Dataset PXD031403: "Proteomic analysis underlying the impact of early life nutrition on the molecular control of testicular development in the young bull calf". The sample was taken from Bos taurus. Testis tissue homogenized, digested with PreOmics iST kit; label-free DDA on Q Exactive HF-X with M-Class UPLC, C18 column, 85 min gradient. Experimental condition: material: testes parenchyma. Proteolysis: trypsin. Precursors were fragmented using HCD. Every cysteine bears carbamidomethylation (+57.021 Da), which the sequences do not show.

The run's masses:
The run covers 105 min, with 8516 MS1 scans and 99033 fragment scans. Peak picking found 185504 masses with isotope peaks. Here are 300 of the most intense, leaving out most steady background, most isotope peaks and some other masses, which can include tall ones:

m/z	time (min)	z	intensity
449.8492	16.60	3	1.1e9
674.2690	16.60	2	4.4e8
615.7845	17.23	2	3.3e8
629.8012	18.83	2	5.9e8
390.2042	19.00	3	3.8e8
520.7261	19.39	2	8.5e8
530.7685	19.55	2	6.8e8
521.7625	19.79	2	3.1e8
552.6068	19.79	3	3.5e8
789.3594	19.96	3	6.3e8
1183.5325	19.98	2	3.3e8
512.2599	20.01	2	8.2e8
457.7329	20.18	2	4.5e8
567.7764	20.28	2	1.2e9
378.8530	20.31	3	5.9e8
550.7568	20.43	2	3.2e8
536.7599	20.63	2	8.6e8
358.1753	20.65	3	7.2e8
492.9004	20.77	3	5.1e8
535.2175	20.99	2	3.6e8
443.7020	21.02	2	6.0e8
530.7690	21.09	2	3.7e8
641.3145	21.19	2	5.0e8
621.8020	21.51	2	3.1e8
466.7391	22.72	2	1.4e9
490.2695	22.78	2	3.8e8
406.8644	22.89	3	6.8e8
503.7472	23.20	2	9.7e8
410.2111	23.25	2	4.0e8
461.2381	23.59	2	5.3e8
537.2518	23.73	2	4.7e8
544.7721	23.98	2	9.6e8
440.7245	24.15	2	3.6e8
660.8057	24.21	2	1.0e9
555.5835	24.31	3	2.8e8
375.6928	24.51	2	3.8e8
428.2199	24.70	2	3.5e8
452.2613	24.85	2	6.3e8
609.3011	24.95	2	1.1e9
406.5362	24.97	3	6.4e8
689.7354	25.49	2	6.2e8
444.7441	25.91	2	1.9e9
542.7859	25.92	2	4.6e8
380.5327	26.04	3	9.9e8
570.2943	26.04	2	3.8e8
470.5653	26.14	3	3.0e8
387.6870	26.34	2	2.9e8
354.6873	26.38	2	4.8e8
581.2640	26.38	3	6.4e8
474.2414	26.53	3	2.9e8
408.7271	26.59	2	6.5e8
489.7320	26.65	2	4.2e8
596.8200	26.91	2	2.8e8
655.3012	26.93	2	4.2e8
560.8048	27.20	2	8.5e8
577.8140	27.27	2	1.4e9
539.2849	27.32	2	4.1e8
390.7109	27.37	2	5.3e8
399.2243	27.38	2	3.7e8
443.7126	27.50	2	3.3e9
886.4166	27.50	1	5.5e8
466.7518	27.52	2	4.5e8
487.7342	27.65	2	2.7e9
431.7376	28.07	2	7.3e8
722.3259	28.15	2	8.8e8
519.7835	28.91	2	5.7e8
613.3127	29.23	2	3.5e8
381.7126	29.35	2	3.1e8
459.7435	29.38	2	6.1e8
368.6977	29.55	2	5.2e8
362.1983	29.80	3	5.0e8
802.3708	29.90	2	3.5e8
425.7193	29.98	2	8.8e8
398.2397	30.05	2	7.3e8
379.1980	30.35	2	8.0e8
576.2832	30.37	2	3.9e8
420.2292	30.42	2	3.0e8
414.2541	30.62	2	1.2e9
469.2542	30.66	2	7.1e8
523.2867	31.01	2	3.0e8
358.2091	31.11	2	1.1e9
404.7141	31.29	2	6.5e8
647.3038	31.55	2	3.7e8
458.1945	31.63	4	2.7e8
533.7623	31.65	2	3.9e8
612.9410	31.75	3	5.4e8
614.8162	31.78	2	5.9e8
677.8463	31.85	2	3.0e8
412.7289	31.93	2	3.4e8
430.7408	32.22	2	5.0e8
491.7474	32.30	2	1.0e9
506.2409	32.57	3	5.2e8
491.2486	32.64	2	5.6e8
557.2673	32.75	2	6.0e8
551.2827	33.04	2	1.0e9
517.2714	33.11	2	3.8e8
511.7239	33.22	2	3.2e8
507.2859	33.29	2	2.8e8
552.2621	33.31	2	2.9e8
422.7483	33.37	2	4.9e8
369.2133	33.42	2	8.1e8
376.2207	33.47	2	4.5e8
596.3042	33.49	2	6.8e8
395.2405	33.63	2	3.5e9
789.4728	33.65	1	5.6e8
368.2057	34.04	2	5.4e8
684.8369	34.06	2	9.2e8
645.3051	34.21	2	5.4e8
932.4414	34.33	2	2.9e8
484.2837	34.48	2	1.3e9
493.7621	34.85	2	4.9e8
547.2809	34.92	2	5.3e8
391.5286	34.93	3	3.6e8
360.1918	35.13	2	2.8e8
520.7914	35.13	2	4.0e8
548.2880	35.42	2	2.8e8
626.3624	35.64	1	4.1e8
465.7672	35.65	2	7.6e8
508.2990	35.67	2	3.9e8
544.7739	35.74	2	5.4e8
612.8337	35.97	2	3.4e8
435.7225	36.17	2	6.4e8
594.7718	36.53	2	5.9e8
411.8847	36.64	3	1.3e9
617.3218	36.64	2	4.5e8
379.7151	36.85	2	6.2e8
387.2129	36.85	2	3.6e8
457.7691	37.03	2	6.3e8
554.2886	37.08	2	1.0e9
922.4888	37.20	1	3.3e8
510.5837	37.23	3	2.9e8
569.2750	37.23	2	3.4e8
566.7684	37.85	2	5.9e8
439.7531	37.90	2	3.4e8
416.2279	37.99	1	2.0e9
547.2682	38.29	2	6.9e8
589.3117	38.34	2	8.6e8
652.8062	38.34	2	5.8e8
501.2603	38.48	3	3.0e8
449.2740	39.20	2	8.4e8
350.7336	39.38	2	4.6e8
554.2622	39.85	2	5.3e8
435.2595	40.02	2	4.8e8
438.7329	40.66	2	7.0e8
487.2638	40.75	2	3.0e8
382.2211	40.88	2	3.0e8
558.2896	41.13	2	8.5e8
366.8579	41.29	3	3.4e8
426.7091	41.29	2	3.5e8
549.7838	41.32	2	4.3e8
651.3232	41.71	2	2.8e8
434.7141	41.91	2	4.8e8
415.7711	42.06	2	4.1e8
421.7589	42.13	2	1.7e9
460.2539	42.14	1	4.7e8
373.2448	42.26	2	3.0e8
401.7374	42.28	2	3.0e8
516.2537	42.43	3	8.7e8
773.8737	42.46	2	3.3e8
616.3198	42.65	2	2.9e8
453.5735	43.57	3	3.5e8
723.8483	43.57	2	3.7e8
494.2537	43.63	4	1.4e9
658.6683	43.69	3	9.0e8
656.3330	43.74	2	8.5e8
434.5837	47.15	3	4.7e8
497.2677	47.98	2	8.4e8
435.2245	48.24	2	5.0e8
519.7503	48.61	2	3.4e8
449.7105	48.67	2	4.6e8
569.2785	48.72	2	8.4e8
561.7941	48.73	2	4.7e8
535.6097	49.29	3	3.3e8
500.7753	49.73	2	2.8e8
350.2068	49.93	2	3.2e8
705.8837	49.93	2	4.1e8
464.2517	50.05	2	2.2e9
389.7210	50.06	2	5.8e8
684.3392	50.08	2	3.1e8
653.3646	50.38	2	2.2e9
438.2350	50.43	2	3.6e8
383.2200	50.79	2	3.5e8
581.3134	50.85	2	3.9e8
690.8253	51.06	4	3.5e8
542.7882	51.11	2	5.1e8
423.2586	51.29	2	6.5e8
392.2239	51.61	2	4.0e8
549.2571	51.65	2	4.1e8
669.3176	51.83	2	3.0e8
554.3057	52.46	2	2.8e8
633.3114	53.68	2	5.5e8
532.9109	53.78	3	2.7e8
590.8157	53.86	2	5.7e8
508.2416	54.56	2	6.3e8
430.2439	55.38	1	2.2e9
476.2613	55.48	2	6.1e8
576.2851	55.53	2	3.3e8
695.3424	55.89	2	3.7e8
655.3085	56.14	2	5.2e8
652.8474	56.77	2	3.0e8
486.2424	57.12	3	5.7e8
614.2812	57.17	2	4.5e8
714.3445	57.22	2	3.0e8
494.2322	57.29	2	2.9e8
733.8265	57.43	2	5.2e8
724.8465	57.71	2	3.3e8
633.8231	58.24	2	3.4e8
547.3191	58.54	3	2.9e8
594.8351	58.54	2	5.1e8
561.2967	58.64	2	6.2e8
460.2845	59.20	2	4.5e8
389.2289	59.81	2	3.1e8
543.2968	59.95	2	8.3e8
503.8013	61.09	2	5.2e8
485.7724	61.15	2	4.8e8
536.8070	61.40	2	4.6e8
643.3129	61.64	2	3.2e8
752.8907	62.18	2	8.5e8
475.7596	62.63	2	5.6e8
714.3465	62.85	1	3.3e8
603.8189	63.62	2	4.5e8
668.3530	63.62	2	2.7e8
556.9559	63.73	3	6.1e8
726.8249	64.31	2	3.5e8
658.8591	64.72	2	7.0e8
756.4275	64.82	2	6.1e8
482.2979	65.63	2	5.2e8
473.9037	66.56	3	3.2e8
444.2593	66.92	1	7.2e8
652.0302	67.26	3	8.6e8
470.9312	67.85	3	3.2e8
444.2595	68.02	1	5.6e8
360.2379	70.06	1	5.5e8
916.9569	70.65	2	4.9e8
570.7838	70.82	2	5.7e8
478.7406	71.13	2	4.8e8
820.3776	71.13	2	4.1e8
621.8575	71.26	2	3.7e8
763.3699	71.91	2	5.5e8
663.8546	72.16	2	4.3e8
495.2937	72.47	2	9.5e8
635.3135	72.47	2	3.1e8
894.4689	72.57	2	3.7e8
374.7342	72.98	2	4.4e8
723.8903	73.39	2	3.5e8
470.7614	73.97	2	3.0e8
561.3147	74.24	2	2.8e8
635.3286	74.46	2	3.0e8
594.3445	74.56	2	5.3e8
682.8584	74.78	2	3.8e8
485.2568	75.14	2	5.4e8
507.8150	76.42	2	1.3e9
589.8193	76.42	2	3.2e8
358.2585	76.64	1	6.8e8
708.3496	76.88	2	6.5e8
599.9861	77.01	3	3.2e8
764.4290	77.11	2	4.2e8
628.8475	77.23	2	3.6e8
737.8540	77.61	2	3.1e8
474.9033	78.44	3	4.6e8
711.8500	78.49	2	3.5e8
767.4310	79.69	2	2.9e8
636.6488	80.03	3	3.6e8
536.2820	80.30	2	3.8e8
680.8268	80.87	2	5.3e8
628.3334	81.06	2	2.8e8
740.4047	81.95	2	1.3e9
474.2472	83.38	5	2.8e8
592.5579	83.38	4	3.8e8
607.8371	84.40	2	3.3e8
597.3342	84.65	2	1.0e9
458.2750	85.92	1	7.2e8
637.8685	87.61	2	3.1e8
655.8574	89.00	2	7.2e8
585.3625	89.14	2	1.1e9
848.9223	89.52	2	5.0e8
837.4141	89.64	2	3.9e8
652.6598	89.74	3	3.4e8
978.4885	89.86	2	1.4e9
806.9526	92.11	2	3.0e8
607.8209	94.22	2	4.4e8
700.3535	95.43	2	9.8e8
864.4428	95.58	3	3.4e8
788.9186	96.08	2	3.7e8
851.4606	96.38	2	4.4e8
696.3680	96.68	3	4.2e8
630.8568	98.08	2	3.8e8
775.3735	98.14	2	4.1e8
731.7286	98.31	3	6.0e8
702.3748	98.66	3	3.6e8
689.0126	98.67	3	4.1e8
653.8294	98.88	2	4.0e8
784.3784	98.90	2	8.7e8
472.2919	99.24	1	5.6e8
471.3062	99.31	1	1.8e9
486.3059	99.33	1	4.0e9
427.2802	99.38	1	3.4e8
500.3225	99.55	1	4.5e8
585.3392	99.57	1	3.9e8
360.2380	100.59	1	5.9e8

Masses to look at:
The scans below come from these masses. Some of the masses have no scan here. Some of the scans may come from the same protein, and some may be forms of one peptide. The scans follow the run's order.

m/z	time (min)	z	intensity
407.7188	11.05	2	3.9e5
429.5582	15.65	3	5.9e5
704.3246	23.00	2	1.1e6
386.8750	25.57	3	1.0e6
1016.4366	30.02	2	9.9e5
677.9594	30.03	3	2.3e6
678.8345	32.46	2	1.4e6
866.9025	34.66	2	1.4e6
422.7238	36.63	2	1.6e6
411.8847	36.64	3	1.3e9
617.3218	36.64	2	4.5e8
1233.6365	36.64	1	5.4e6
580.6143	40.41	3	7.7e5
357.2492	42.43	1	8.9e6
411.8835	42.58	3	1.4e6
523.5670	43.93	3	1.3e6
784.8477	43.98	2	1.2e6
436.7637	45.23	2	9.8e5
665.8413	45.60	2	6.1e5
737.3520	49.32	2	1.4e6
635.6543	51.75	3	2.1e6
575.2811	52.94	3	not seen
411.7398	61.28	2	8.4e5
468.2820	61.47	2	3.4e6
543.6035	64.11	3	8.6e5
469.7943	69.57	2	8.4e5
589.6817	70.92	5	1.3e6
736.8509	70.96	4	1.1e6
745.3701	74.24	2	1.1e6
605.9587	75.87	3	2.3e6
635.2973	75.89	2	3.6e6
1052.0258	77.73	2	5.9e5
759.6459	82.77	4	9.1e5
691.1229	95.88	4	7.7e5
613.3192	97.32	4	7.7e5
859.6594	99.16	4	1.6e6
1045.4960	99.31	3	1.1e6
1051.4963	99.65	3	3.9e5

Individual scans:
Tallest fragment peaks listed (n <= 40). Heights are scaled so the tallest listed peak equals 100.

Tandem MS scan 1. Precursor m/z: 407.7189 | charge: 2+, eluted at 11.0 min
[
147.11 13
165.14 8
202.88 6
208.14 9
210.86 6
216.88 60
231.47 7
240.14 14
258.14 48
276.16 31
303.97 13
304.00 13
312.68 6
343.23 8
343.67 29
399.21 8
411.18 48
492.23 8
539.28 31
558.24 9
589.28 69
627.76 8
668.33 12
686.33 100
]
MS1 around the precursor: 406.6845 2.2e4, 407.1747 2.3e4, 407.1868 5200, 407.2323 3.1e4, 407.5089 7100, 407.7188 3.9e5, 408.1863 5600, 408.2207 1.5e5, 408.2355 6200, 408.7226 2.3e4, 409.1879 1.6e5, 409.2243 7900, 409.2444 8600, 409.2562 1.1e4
Assignment: KPPTDEK (confidence 98%)
Identified fragments:
mz,ion
686.33,y6
589.28,y5
411.18,int. PPTD
258.14,y2-H2O
276.16,y2
539.28,b5
343.67,y6 2+
147.11,y1
668.33,b6
208.14,b2-H2O
492.23,y4
399.21,parent-NH3 2+

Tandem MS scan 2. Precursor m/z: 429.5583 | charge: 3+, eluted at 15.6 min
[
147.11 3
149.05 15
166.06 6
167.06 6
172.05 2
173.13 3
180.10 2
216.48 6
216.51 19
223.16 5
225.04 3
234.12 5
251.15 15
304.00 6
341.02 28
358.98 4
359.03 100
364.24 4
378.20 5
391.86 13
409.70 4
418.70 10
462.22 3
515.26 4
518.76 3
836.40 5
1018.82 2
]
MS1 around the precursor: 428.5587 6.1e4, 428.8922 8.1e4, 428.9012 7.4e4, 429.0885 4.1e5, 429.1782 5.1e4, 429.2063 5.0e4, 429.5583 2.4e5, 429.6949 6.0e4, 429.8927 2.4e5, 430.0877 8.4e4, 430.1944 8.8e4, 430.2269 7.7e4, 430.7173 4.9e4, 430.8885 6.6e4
Assignment: IHLSPSHHSGSK (confidence 99%)
Identified fragments:
mz,ion
251.15,b2
391.86,y11 3+
418.70,y8 2+
223.16,a2
378.20,y4
836.40,y8
364.24,b3
515.26,y5
409.70,y8-H2O 2+
147.11,y1
462.22,y9 2+
518.76,y10 2+

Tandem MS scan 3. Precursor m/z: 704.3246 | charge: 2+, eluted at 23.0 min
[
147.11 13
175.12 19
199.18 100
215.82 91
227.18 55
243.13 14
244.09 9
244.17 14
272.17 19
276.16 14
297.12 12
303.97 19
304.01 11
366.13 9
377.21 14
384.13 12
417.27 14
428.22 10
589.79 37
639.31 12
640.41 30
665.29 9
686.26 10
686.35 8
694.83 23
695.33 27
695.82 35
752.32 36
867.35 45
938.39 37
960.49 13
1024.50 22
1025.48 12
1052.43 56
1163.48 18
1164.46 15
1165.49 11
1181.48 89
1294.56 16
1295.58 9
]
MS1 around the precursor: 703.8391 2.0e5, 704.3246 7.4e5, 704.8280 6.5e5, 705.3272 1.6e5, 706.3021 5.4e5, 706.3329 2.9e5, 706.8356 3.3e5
Assignment: ILENADSCQTEK (confidence 99%)
Identified fragments:
mz,ion
199.18,a2
1181.48,y10
1052.43,y9
227.18,b2
867.35,y7
938.39,y8
752.32,y6
695.82,parent-NH3 2+
695.33,parent-H2O 2+
1163.48,y10-H2O
1294.56,y11
1164.46,y10-NH3
377.21,y3
243.13,int. LE
276.16,y2
147.11,y1
639.31,b6-NH3
244.09,int. EN
665.29,y5

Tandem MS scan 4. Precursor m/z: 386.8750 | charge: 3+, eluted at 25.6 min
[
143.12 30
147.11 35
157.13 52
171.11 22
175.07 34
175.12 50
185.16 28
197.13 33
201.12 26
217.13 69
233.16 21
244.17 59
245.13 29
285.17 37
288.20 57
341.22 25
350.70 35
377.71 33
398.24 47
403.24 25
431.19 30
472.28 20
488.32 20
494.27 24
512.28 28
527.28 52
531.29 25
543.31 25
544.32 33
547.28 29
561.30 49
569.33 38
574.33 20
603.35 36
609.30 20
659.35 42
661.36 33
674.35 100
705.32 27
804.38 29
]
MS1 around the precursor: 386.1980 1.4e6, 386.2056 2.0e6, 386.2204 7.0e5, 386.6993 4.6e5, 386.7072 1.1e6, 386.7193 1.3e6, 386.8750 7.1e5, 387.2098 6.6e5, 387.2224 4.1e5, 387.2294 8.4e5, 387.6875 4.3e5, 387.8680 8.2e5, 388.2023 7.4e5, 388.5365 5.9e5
Assignment: AIAVVDGDRDK (confidence 75%); PGSRAGSRAGSR (confidence 5%)
Identified fragments for the first candidate:
mz,ion
157.13,a2
569.33,b6
147.11,y1
804.38,y7
705.32,y6

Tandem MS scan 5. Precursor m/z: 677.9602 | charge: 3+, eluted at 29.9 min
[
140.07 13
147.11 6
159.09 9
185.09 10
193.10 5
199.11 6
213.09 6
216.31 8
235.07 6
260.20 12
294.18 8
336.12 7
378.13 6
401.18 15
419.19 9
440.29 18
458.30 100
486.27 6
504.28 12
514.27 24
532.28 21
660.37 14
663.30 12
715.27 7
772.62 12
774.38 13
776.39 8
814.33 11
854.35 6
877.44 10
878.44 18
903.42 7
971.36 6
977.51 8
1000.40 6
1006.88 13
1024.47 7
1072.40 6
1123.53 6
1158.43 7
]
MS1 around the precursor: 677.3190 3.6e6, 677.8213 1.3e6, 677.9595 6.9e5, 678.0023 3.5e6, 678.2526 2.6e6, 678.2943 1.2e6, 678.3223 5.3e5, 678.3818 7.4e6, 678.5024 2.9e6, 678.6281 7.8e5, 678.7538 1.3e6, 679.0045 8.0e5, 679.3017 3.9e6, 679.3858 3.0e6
Assignment: REDPSDNWEEGGGGGGGVEK (confidence 90%)
Identified fragments:
mz,ion
401.18,b3
774.38,y10
814.33,b7
159.09,Imm-W
903.42,y11
1000.40,b8
147.11,y1

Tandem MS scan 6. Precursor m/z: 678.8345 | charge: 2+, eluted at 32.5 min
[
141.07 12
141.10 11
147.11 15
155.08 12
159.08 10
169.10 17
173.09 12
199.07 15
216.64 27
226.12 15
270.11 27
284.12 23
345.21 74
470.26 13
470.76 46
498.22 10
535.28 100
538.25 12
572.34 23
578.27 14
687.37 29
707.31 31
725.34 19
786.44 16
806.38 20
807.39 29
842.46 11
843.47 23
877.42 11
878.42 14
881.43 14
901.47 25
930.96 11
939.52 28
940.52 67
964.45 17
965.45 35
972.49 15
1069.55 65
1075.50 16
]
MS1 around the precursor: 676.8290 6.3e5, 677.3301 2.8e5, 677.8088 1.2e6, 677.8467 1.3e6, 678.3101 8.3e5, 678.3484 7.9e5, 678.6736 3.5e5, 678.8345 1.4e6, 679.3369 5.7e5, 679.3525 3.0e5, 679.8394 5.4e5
Assignment: ASEPADVDGAVPTK (confidence 99%)
Identified fragments:
mz,ion
535.28,y11 2+
345.21,y3
1069.55,y11
687.37,y7
270.11,b3-H2O
901.47,y9
284.12,int. PAD
572.34,y6
169.10,int. PA
786.44,y8
972.49,y10
147.11,y1
141.07,b2-H2O
141.10,int. PA-CO
159.08,b2
Looks chimeric with: ATAM(+15.99)SAVEAATCR (2+), giving b2 173.09, y5 578.27, y6 707.31, y7 806.38, y8 877.42, y9 964.45

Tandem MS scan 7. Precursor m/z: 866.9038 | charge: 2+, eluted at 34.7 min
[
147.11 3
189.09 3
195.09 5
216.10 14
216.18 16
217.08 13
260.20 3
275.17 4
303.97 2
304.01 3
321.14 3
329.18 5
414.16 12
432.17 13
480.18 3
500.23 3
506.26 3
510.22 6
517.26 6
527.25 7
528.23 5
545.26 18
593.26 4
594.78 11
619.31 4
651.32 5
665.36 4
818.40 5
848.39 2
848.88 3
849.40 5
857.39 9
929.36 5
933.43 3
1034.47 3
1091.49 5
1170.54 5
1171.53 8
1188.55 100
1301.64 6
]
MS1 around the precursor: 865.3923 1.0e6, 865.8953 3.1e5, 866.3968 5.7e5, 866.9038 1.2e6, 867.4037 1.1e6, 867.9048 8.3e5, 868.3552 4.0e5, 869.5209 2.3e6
Assignment: SESQLPGTDTNNNDLK (confidence 99%)
Identified fragments:
mz,ion
1188.55,y11
545.26,b5
216.10,int. SQ
432.17,b4
217.08,b2
414.16,b4-H2O
594.78,y11 2+
527.25,b5-H2O
517.26,a5
1301.64,y12
1170.54,y11-H2O
651.32,y12 2+
818.40,y7
329.18,int. SQL
528.23,b5-NH3
1091.49,y10
933.43,y8
147.11,y1
260.20,y2
189.09,a2
1034.47,y9

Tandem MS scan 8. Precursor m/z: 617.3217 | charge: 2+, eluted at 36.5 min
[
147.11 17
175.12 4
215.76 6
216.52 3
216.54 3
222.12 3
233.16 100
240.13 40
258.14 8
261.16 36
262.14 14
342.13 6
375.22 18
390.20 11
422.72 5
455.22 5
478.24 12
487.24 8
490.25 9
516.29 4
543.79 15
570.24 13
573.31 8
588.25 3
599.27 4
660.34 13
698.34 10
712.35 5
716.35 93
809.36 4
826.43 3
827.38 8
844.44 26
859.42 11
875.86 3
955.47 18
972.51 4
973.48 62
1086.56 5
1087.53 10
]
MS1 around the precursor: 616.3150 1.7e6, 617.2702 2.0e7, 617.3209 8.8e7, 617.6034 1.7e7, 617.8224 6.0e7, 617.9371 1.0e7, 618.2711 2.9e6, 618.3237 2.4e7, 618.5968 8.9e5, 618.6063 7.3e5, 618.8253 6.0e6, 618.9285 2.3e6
Assignment: FIEKPEDLDK (confidence 99%)
Identified fragments:
mz,ion
233.16,a2
716.35,y6
973.48,y8
240.13,int. EK-H2O
261.16,b2
844.44,y7
375.22,y3
955.47,b8-NH3
147.11,y1
543.79,y9 2+
262.14,y2
570.24,int. PEDLD
478.24,b8-NH3 2+
390.20,b3
859.42,b7
1087.53,b9
698.34,y6-H2O
490.25,y4
258.14,int. EK
487.24,y8 2+
342.13,int. PED
422.72,y7 2+
455.22,int. PEDL
1086.56,y9
972.51,b8
826.43,y7-H2O

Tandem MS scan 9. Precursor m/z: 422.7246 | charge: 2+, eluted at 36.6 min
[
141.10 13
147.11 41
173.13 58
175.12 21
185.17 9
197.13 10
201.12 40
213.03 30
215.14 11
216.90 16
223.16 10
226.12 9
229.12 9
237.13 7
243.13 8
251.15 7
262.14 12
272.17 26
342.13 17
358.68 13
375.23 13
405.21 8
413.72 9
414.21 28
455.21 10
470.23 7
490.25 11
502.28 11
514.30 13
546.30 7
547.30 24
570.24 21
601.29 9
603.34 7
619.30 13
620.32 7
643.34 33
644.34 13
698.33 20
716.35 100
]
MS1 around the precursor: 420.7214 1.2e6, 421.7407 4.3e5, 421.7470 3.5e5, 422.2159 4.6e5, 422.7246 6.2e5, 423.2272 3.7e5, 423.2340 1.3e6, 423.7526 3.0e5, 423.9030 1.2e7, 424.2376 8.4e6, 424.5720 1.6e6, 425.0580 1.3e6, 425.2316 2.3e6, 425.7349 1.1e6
Relative to scan 8, this peptide measures about 389.19 Da lighter. The two peak together, so the shorter may have broken off the longer in the ion source. Recurring here: scan 8's y1, y2, y3, y4 and y6. Shifted by that mass: that scan's b7 to 470.23 (b4 here), b9 to 698.33 (b6 here).
Assignment: KPEDLDK (confidence 99%)
Identified fragments:
mz,ion
716.35,y6
147.11,y1
414.21,parent-NH3 2+
570.24,int. PEDLD
698.33,b6
342.13,int. PED
358.68,y6 2+
375.23,y3
619.30,y5
262.14,y2
490.25,y4
455.21,int. PEDL
413.72,parent-H2O 2+
601.29,y5-H2O
470.23,b4

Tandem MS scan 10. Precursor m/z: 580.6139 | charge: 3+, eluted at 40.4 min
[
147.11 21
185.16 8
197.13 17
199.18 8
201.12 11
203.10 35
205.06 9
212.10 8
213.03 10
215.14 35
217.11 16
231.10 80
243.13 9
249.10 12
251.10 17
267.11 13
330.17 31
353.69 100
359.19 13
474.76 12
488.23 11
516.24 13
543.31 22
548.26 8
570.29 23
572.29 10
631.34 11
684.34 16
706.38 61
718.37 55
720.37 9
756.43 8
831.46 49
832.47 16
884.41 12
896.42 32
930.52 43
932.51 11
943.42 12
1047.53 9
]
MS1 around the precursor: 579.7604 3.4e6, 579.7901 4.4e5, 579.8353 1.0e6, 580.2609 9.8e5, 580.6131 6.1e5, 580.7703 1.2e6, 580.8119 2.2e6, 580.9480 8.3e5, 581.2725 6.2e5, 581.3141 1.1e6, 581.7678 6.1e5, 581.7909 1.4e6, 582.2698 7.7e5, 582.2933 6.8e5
Assignment: LM(+15.99)HLTSDELNPNPDK (confidence 90%)
Identified fragments:
mz,ion
570.29,y5
147.11,y1
197.13,b2-CH4SO
359.19,y3
943.42,b8
Looks chimeric with: TEVISLQNEK (2+), giving b2 231.10, b3 330.17, y5 631.34, y6 718.37, y7 831.46, y8 930.52

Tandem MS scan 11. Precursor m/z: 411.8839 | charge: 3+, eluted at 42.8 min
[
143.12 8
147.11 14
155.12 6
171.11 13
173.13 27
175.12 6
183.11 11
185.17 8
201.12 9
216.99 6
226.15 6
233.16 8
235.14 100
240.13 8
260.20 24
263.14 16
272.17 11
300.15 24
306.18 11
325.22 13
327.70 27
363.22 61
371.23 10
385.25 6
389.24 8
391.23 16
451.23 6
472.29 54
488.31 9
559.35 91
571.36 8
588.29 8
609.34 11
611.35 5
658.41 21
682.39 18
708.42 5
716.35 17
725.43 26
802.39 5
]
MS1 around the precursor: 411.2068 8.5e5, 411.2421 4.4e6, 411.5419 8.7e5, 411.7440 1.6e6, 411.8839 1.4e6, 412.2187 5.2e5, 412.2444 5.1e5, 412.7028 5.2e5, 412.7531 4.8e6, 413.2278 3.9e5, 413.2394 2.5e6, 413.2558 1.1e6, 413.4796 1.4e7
Assignment: FIEKPEDLDK (confidence 60%)
Identified fragments:
mz,ion
716.35,y6
147.11,y1
233.16,a2

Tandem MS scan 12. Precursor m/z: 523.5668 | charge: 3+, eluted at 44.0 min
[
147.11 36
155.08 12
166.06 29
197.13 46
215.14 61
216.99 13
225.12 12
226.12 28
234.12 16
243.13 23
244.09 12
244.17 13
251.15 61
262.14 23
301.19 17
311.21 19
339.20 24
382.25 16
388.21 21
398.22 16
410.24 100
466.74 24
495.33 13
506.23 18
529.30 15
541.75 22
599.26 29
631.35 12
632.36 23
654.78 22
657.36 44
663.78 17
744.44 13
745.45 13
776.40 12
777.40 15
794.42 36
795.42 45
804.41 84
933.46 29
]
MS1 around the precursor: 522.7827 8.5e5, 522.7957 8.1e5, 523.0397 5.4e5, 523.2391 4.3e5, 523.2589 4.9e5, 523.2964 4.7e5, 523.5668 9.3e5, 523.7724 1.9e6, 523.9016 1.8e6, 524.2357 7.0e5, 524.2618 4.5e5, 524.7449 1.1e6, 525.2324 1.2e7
Assignment: ELEDAYWRDEDK (confidence 99%)
Identified fragments:
mz,ion
215.14,a2
147.11,y1
599.26,y9 2+
243.13,b2
262.14,y2
541.75,y8 2+
654.78,y10-H2O 2+
506.23,y7 2+
663.78,y10 2+
225.12,b2-H2O

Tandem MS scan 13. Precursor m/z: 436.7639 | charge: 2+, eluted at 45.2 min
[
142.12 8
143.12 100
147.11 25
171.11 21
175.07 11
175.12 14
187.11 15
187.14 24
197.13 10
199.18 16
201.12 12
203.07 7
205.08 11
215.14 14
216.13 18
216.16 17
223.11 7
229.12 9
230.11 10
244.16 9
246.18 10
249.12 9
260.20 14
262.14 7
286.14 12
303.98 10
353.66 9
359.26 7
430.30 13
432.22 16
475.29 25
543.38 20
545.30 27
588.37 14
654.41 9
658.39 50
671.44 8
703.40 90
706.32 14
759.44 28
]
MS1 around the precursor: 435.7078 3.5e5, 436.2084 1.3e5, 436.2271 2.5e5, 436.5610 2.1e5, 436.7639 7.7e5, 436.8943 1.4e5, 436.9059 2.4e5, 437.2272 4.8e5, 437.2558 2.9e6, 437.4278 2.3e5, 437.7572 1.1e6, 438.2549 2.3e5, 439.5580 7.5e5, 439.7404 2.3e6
Assignment: LTLIQER (confidence 99%)
Identified fragments:
mz,ion
658.39,y5
759.44,y6
545.30,y4
187.14,a2
432.22,y3
175.12,y1
215.14,b2
197.13,b2-H2O

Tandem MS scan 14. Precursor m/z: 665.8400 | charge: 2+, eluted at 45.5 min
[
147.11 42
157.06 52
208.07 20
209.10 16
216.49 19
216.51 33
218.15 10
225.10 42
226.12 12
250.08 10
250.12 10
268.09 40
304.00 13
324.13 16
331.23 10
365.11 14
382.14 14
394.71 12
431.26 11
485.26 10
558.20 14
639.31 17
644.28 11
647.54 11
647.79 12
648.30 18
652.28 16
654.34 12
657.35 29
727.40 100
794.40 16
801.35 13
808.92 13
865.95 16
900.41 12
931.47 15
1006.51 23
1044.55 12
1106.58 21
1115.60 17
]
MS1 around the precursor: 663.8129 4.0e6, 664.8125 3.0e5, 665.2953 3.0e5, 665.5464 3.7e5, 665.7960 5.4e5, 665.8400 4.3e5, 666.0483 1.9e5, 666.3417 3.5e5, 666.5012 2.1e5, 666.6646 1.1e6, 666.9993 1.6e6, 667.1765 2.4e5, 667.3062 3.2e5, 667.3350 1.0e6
Assignment: SHGQDYLVGNKL (confidence 65%)
Identified fragments:
mz,ion
225.10,b2
1106.58,y10
801.35,b7
900.41,b8
431.26,y4

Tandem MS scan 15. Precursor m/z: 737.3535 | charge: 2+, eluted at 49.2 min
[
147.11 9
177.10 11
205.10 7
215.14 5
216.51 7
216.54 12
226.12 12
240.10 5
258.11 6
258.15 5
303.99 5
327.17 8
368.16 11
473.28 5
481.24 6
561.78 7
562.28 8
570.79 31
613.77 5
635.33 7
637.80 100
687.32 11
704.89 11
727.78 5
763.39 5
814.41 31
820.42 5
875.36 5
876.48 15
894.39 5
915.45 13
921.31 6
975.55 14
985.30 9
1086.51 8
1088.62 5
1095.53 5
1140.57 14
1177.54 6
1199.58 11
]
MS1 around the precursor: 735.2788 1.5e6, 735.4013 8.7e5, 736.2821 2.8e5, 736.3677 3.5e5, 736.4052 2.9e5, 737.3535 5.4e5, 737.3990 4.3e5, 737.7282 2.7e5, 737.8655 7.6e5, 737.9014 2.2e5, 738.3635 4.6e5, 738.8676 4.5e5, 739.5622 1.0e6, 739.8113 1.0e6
Assignment: GFEPQTPEDLGQR (confidence 90%)
Identified fragments:
mz,ion
814.41,y7
570.79,y10 2+
1140.57,y10
915.45,y8
177.10,a2
327.17,int. PQT
562.28,y10-H2O 2+ iso1
205.10,b2
561.78,y10-H2O 2+
473.28,y4

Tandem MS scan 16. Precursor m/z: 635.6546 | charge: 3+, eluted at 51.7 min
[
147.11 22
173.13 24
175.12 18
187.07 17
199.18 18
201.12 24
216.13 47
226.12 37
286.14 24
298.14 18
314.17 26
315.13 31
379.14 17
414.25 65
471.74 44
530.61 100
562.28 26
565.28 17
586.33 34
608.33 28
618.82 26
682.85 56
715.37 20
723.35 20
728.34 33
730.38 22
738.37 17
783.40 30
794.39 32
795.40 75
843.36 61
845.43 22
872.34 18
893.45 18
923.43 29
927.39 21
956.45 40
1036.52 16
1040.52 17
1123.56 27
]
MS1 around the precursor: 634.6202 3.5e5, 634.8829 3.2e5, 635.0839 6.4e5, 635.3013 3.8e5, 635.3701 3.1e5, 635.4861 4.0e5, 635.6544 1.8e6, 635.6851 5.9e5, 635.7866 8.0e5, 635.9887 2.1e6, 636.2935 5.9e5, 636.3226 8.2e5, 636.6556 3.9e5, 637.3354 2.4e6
Assignment: LSDPQGALSLEADGHPAAR (confidence 99%)
Identified fragments:
mz,ion
530.61,y16 3+
795.40,y16 2+
414.25,y4
682.85,y14 2+
226.12,int. PQ
794.39,y8
923.43,y9
608.33,y6
1123.56,y11
314.17,int. LEA
618.82,y12 2+
562.28,y11 2+
201.12,b2
173.13,a2
723.35,y7
175.12,y1
298.14,b3-H2O
187.07,int. AD
738.37,y15-NH3 2+
1036.52,y10

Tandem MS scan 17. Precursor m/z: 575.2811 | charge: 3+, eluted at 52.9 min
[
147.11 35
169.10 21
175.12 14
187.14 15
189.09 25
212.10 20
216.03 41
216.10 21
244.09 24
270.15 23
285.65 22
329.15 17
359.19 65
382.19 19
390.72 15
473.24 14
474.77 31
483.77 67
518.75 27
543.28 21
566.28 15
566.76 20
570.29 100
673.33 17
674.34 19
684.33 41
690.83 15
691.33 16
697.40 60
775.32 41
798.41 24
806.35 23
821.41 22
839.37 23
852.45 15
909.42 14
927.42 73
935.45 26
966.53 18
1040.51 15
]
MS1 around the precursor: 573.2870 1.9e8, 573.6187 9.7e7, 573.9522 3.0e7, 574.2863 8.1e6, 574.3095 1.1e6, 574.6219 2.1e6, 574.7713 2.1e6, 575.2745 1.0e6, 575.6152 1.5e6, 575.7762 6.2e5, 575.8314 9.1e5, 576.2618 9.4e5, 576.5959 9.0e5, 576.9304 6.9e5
Against scan 10, this peptide measures about 16.00 Da lighter. The peaks in common include that scan's y1, y3 and y5. Shifted by that mass: scan 10's b8 to 927.42.
Assignment: LMHLTSDELNPNPDK (confidence 99%)
Identified fragments:
mz,ion
570.29,y5
927.42,b8
359.19,y3
684.33,y6
147.11,y1
285.65,y5 2+
382.19,b3
1040.51,b9
473.24,y4

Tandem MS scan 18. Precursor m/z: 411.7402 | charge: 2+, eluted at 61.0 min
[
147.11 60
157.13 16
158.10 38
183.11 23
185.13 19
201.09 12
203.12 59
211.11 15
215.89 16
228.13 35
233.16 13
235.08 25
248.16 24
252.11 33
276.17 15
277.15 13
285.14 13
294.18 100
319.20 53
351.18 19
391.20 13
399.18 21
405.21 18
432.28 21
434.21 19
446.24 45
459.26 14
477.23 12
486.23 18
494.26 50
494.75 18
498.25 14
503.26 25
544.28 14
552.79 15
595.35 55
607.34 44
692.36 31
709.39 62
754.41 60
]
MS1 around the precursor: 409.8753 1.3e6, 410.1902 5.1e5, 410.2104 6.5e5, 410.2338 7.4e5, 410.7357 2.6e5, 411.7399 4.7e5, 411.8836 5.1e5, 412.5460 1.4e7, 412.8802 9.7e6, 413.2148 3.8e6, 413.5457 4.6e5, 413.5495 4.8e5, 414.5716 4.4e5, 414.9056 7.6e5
Assignment: LNYIATK (confidence 99%)
Identified fragments:
mz,ion
709.39,y6
147.11,y1
595.35,y5
319.20,y3
228.13,b2
692.36,y6-NH3
248.16,y2
432.28,y4
211.11,b2-NH3
391.20,b3

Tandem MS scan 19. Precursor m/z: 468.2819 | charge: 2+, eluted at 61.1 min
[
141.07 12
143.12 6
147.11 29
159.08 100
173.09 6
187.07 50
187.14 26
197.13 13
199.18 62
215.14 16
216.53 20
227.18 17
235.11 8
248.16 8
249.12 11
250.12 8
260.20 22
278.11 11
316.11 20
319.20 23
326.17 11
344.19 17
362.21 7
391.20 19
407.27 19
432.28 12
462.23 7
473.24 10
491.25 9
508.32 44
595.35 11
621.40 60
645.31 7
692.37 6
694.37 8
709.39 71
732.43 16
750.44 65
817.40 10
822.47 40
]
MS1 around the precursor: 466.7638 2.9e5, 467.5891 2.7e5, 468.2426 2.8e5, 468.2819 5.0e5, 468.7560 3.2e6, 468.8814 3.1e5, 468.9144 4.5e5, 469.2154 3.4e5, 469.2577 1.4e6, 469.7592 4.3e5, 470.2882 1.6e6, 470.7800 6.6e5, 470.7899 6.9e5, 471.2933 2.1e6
Against scan 18, the neutral mass is about 113.08 Da heavier. The peaks in common include scan 18's y1, y2, y3, y4, y5 and y6.
Assignment: ILNYIATK (confidence 99%)
Identified fragments:
mz,ion
709.39,y6
199.18,a2
822.47,y7
147.11,y1
319.20,y3
391.20,int. LNY
227.18,b2
432.28,y4
595.35,y5
248.16,y2
462.23,int. NYIA
692.37,y6-NH3

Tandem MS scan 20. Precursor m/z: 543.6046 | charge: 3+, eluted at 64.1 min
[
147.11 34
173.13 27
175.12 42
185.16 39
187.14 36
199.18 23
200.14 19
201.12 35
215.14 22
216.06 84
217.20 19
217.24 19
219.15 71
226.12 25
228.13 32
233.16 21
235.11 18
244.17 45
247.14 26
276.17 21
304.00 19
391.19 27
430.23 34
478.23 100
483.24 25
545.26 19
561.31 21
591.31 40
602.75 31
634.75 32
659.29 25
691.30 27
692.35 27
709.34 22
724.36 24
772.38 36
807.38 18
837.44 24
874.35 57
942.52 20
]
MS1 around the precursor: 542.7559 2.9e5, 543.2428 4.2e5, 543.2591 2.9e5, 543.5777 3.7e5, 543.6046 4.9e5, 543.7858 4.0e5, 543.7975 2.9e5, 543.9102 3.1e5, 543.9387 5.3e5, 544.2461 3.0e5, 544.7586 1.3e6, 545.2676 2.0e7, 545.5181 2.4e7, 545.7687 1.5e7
Assignment: MTHLPELDTLSSER (confidence 99%)
Identified fragments:
mz,ion
478.23,y4
175.12,y1
591.31,y5
391.19,y3
692.35,y6
483.24,b4
709.34,b6
807.38,y7

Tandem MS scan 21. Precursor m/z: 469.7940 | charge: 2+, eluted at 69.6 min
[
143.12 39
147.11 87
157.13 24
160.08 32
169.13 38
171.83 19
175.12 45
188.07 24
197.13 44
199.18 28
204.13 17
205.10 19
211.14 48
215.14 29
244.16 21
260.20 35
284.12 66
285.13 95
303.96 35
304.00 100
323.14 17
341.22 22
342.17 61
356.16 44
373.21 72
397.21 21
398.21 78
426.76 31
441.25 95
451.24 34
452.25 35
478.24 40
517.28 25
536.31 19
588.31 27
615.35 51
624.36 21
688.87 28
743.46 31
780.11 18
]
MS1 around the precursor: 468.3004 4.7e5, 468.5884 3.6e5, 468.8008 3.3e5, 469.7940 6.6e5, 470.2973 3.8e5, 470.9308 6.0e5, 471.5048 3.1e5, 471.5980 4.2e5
Assignment: LPIRASGPK (confidence 40%)
Identified fragments:
mz,ion
147.11,y1
615.35,y6
211.14,b2
244.16,y2

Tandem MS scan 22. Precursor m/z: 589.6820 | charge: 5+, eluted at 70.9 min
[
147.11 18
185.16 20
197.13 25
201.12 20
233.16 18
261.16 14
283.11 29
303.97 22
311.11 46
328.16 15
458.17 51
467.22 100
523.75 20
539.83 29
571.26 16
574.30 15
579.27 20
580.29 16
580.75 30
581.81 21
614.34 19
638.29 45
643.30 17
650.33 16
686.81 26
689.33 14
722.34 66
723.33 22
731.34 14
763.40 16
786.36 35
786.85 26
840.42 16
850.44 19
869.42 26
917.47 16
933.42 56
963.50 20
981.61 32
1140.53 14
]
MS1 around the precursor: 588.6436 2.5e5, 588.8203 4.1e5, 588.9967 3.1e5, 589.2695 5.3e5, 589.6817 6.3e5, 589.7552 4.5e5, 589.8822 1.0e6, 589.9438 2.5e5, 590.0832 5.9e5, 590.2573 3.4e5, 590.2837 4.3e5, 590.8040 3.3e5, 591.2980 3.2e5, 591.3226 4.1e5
Assignment: DQHDTFFLRDPAQAQQLPM(+15.99)DYVHR (confidence 90%)
Identified fragments:
mz,ion
467.22,y7 2+
722.34,b12 2+
933.42,y7
638.29,b10 2+
786.36,b13 2+
686.81,b11 2+
579.27,y9-NH3 2+
523.75,y8 2+
643.30,y10-NH3 2+
328.16,int. QAQ
574.30,y4
689.33,y5

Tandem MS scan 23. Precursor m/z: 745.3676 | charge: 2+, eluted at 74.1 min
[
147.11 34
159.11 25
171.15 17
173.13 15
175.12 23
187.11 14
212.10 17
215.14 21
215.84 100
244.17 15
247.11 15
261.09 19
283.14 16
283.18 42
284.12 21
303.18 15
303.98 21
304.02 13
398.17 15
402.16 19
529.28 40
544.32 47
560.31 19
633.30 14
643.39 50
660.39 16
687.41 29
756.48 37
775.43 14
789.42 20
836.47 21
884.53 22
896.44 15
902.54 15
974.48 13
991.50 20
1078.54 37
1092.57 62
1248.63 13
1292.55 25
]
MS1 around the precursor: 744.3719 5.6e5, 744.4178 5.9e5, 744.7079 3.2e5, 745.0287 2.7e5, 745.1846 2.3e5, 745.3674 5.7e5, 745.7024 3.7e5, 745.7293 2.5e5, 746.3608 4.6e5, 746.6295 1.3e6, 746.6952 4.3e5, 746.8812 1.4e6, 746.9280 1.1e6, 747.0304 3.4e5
Assignment: GGPADPVDYLTAASR (confidence 90%)
Identified fragments:
mz,ion
1092.57,y10
175.12,y1
212.10,b3
283.14,b4
398.17,b5
896.44,y8

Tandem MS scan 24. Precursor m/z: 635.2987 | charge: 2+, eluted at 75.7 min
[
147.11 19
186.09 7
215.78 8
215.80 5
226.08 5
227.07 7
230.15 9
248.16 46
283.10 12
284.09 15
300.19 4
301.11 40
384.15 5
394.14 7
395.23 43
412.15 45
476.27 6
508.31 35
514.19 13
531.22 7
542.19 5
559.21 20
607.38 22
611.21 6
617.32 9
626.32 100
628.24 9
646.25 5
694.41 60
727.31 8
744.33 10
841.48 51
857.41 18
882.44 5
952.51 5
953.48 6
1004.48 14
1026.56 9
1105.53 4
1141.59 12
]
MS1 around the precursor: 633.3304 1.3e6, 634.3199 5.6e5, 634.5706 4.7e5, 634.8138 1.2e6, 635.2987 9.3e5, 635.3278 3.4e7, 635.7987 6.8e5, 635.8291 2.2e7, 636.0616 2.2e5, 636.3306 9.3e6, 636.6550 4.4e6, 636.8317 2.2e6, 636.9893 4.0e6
Assignment: unknown
Seems to contain ions of: QDGQFSVLFTK (2+), giving y1 147.11, y2 248.16, b3 301.11, y3 395.23, y4 508.31, y5 607.38, y6 694.41, y7 841.48, y9 1026.56, y10 1141.59

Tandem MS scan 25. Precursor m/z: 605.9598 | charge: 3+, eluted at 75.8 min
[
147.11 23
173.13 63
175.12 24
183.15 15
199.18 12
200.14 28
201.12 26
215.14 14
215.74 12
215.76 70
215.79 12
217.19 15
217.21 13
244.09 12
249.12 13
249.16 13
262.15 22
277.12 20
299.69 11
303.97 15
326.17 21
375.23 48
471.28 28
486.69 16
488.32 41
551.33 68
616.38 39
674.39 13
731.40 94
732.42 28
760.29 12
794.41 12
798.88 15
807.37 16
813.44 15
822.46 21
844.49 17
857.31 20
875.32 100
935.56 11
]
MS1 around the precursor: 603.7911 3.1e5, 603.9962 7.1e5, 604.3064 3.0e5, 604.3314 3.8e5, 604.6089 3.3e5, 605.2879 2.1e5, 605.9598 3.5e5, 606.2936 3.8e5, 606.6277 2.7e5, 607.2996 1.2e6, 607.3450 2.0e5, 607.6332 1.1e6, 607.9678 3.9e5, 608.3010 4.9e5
Assignment: KEDEEEDPLDQLISR (confidence 99%)
Identified fragments:
mz,ion
875.32,b7
731.40,y6
173.13,int. IS-CO
375.23,y3
488.32,y4
616.38,y5
471.28,y8 2+
201.12,int. IS
175.12,y1
262.15,y2
326.17,int. DPL
857.31,b7-H2O
844.49,y7
486.69,b8 2+
760.29,b6
244.09,int. DQ
299.69,y5-H2O 2+

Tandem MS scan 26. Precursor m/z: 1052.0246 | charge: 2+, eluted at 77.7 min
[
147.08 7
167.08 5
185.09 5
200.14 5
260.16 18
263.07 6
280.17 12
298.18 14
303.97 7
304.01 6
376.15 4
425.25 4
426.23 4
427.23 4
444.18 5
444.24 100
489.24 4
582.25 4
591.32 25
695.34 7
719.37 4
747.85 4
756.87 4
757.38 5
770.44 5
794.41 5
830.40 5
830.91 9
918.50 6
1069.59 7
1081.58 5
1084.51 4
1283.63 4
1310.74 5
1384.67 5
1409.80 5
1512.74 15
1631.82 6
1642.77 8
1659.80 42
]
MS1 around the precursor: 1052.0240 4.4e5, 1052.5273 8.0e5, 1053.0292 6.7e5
Assignment: KAPQGPPEIYSDTQFPSLQ (confidence 99%)
Identified fragments:
mz,ion
444.24,y4
1659.80,b15
591.32,y5
260.16,y2
1512.74,b14
298.18,int. PSL
280.17,b3-NH3
830.91,b15 2+ iso1
1642.77,b15-NH3
147.08,y1
918.50,b9
830.40,b15 2+
757.38,b14 2+ iso1
185.09,int. PS
1384.67,b13
200.14,b2
167.08,int. PS-H2O
1081.58,b10
1283.63,b12
426.23,y4-H2O
719.37,y6
756.87,b14 2+
425.25,b4
747.85,b14-H2O 2+

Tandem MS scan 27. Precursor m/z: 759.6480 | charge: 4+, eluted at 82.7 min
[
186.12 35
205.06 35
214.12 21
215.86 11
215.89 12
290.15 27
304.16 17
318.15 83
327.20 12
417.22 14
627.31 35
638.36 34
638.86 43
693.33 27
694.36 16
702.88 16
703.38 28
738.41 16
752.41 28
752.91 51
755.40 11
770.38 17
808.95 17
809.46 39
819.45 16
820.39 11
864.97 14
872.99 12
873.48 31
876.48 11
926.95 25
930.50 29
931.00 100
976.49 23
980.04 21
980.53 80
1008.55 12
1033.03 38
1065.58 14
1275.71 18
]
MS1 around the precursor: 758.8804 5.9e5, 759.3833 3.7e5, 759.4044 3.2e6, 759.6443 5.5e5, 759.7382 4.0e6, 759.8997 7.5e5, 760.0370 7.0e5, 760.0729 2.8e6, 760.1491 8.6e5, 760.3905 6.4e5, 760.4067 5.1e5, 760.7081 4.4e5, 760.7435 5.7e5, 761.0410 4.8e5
Assignment: RLEAADGGLDSAELATELGVEHQTVVGAVK (confidence 60%)
Identified fragments:
mz,ion
926.95,b19-NH3 2+
976.49,b20-NH3 2+
770.38,b8
819.45,y16 2+
755.40,parent-NH3 4+

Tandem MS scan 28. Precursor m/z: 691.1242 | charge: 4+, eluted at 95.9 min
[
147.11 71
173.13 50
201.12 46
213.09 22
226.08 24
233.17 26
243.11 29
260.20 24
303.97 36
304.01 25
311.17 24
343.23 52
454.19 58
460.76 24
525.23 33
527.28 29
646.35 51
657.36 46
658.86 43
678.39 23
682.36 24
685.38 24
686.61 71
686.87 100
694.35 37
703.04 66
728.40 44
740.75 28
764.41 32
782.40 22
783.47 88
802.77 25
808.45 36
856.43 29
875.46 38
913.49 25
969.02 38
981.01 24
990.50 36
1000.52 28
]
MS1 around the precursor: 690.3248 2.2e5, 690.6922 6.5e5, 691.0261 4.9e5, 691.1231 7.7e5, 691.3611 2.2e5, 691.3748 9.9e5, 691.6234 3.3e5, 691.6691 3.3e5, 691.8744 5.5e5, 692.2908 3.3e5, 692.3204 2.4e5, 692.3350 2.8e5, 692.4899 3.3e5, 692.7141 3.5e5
Assignment: QNLDALGIGTYHNIAFIHPDTPIIK (confidence 90%)
Identified fragments:
mz,ion
686.87,parent-NH3 4+
783.47,y7
147.11,y1
686.61,parent-H2O 4+
703.04,y19 3+
454.19,b4-NH3
646.35,y17 3+
969.02,y17 2+
694.35,b7-H2O
808.45,y14 2+
525.23,b5-NH3
243.11,b2
856.43,b16-NH3 2+
740.75,y20 3+
802.77,y22 3+
226.08,b2-NH3
460.76,y8 2+
981.01,b18-H2O 2+
260.20,y2
782.40,b15-H2O 2+
213.09,int. PD
Looks chimeric with: VDGHTLASSNTDFAFSLYK (3+), giving y5 657.36, y6 728.40, y7 875.46, y8 990.50

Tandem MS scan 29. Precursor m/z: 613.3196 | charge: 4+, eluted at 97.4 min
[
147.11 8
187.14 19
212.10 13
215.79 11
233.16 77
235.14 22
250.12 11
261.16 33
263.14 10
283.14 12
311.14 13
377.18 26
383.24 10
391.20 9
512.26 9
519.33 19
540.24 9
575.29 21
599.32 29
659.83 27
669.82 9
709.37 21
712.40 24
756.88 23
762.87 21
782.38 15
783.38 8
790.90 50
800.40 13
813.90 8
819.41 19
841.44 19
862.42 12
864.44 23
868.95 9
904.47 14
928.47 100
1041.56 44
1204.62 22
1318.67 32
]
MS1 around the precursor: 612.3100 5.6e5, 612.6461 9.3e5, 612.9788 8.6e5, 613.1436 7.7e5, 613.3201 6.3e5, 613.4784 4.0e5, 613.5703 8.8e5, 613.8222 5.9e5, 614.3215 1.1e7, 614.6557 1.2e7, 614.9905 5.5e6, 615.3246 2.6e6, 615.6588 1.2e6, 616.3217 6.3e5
Assignment: TIEDAIAVLSVTEEAVDRHPER (confidence 60%)
Identified fragments:
mz,ion
762.87,y13 2+
187.14,a2
819.41,y14 2+
904.47,y16 2+
669.82,y11 2+
868.95,y15 2+

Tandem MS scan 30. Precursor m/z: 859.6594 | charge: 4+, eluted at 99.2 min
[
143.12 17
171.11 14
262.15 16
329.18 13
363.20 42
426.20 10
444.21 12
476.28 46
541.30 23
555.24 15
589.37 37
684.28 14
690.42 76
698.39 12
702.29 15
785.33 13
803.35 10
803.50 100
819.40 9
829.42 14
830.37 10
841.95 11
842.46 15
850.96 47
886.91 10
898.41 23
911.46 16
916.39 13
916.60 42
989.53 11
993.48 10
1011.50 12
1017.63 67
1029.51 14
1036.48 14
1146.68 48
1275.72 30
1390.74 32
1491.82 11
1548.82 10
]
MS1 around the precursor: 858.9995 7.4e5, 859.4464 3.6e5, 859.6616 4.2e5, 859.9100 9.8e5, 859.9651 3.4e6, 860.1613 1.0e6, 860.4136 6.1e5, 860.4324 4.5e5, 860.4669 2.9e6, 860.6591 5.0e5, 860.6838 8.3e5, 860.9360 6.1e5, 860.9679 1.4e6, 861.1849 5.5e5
Assignment: ERALIDMYSEGVADLGEMIM(+15.99)HFPLCPPAEK (confidence 35%); ERALIDMYSEGVADLGEM(+15.99)IMHFPLCPPAEK (confidence 25%)
Identified fragments for the first candidate:
mz,ion
541.30,y5
262.15,y5-H2O 2+
911.46,y8
829.42,b7
1036.48,y18 2+
329.18,y3-H2O
698.39,b6
886.91,y15 2+

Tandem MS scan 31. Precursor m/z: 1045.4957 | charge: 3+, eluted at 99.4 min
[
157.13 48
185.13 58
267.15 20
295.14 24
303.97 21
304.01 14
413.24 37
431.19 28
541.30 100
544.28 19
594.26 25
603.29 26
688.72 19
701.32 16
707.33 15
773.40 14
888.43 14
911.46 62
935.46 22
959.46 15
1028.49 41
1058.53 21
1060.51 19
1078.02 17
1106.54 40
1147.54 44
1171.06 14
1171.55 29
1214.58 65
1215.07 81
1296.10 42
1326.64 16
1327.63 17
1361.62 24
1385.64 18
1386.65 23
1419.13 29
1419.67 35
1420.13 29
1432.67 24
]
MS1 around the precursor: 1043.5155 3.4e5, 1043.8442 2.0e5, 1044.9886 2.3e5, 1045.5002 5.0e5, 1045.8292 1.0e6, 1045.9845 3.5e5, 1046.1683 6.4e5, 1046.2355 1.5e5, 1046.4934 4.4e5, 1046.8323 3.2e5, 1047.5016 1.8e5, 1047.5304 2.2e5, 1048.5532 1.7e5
Assignment: ALIDMYSEGVADLGEMIMHFPLCPPAEK (confidence 99%)
Identified fragments:
mz,ion
541.30,y5
1214.58,y22 2+
911.46,y8
185.13,b2
157.13,a2
1296.10,y23 2+
1028.49,y18 2+
1106.54,y20 2+
413.24,b4
1419.13,y25 2+
431.19,int. LGEM
1361.62,y24 2+
935.46,y16 2+
1058.53,y9
544.28,b5
1385.64,b25-H2O 2+
1078.02,y19 2+
1327.63,y11 iso1
701.32,y6
1326.64,y11
707.33,b6
1171.06,y21 2+

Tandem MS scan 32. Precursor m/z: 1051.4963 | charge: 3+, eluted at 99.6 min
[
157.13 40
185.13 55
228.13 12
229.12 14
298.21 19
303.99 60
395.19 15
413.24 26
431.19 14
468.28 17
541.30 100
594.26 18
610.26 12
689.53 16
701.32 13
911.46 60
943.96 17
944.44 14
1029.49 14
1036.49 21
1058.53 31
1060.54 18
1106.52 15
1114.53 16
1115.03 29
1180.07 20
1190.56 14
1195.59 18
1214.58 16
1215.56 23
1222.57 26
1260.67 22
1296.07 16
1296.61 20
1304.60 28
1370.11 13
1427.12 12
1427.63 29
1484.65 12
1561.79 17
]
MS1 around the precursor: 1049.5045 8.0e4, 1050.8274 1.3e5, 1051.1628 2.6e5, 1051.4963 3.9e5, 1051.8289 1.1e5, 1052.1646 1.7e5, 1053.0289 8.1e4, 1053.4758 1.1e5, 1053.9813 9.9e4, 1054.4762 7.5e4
Assignment: ALIDMYSEGVADLGEM(+15.99)IMHFPLCPPAEK as its M+2 isotope (confidence 45%); ALIDMYSEGVADLGEMIM(+15.99)HFPLCPPAEK as its M+2 isotope (confidence 40%)
Identified fragments for the first candidate:
mz,ion
541.30,y5
911.46,y8
185.13,b2
157.13,a2
1058.53,y9
1427.63,y25 2+ iso1
1115.03,y20 2+ iso1
1222.57,y22 2+
413.24,b4
1036.49,y18 2+
298.21,b3
1195.59,y10
1114.53,y20 2+
395.19,int. PPAE
1029.49,parent-CH4SO 3+
229.12,int. ID
701.32,y6
1427.12,y25 2+
228.13,int. GVA

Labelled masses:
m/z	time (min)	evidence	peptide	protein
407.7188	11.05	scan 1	KPPTDEK	GSTA1
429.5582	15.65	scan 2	IHLSPSHHSGSK	SDHD
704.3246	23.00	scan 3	ILENADSCQTEK	METTL17
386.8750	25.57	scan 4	AIAVVDGDRDK (uncertain)	POLR2M, if the peptide is right
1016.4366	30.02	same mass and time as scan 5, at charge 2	REDPSDNWEEGGGGGGGVEK	CDV3
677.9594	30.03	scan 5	REDPSDNWEEGGGGGGGVEK	CDV3
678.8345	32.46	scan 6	ASEPADVDGAVPTK	JCAD
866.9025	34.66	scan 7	SESQLPGTDTNNNDLK	JCAD
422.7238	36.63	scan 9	KPEDLDK	GSTA1
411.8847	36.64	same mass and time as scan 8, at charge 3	FIEKPEDLDK	GSTA1
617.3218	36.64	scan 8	FIEKPEDLDK	GSTA1
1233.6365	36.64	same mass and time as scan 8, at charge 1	FIEKPEDLDK	GSTA1
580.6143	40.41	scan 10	LM(+15.99)HLTSDELNPNPDK	NUDCD1
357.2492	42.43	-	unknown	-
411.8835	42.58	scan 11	FIEKPEDLDK (uncertain)	GSTA1, if the peptide is right
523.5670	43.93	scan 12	ELEDAYWRDEDK	CCDC124
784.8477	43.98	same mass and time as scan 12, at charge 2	ELEDAYWRDEDK	CCDC124
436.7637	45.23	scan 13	LTLIQER	a variant or close relative of GSTA1
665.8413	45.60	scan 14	SHGQDYLVGNKL (uncertain)	GSTA1, if the peptide is right
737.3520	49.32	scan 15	GFEPQTPEDLGQR	POLR2M
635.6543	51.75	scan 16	LSDPQGALSLEADGHPAAR	JCAD
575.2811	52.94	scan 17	LMHLTSDELNPNPDK	NUDCD1
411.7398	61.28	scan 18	LNYIATK	GSTA1 (or a close relative)
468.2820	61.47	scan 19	ILNYIATK	GSTA1 (or a close relative)
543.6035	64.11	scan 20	MTHLPELDTLSSER	SEC24B
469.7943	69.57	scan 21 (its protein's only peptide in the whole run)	LPIRASGPK (only a guess)	CCDC27, if the peptide is right (rests on one peptide)
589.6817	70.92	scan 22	DQHDTFFLRDPAQAQQLPM(+15.99)DYVHR	FARSA
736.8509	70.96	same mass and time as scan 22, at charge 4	DQHDTFFLRDPAQAQQLPM(+15.99)DYVHR	FARSA
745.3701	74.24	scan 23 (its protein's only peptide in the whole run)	GGPADPVDYLTAASR	PARD3B (rests on one peptide)
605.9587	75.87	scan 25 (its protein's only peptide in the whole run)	KEDEEEDPLDQLISR	COA4 (rests on one peptide)
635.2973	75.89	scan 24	unknown	-
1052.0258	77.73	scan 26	KAPQGPPEIYSDTQFPSLQ	CDV3
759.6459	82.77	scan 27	RLEAADGGLDSAELATELGVEHQTVVGAVK (uncertain)	FARSA, if the peptide is right
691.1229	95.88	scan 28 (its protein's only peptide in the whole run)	QNLDALGIGTYHNIAFIHPDTPIIK	PRKAG2 (rests on one peptide)
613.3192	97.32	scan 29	TIEDAIAVLSVTEEAVDRHPER (uncertain)	CCDC124, if the peptide is right
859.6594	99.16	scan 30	ERALIDMYSEGVADLGEMIM(+15.99)HFPLCPPAEK (only a guess)	GSTA1, if the peptide is right
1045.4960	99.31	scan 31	ALIDMYSEGVADLGEMIMHFPLCPPAEK	GSTA1
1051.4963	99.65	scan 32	ALIDMYSEGVADLGEM(+15.99)IMHFPLCPPAEK as its M+2 isotope (site uncertain)	GSTA1

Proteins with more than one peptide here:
- Scans 1, 8, 9, 13, 18, 19, 31 and 32: 7 peptides of Glutathione S-transferase A1 (GSTA1, Q28035) or of its close relatives. Scans 11, 14 and 30 may belong here too.
- Scans 5 and 26: 2 peptides of CDV3 homolog (CDV3, E1BEM3). These scans cover residues 117-136 and 181-199 of its 258 residues.
- Scans 6, 7 and 16: 3 peptides of Junctional cadherin 5-associated protein (JCAD, A2VE02). These scans cover residues 579-594, 1132-1145 and 1265-1283 of its 1305 residues.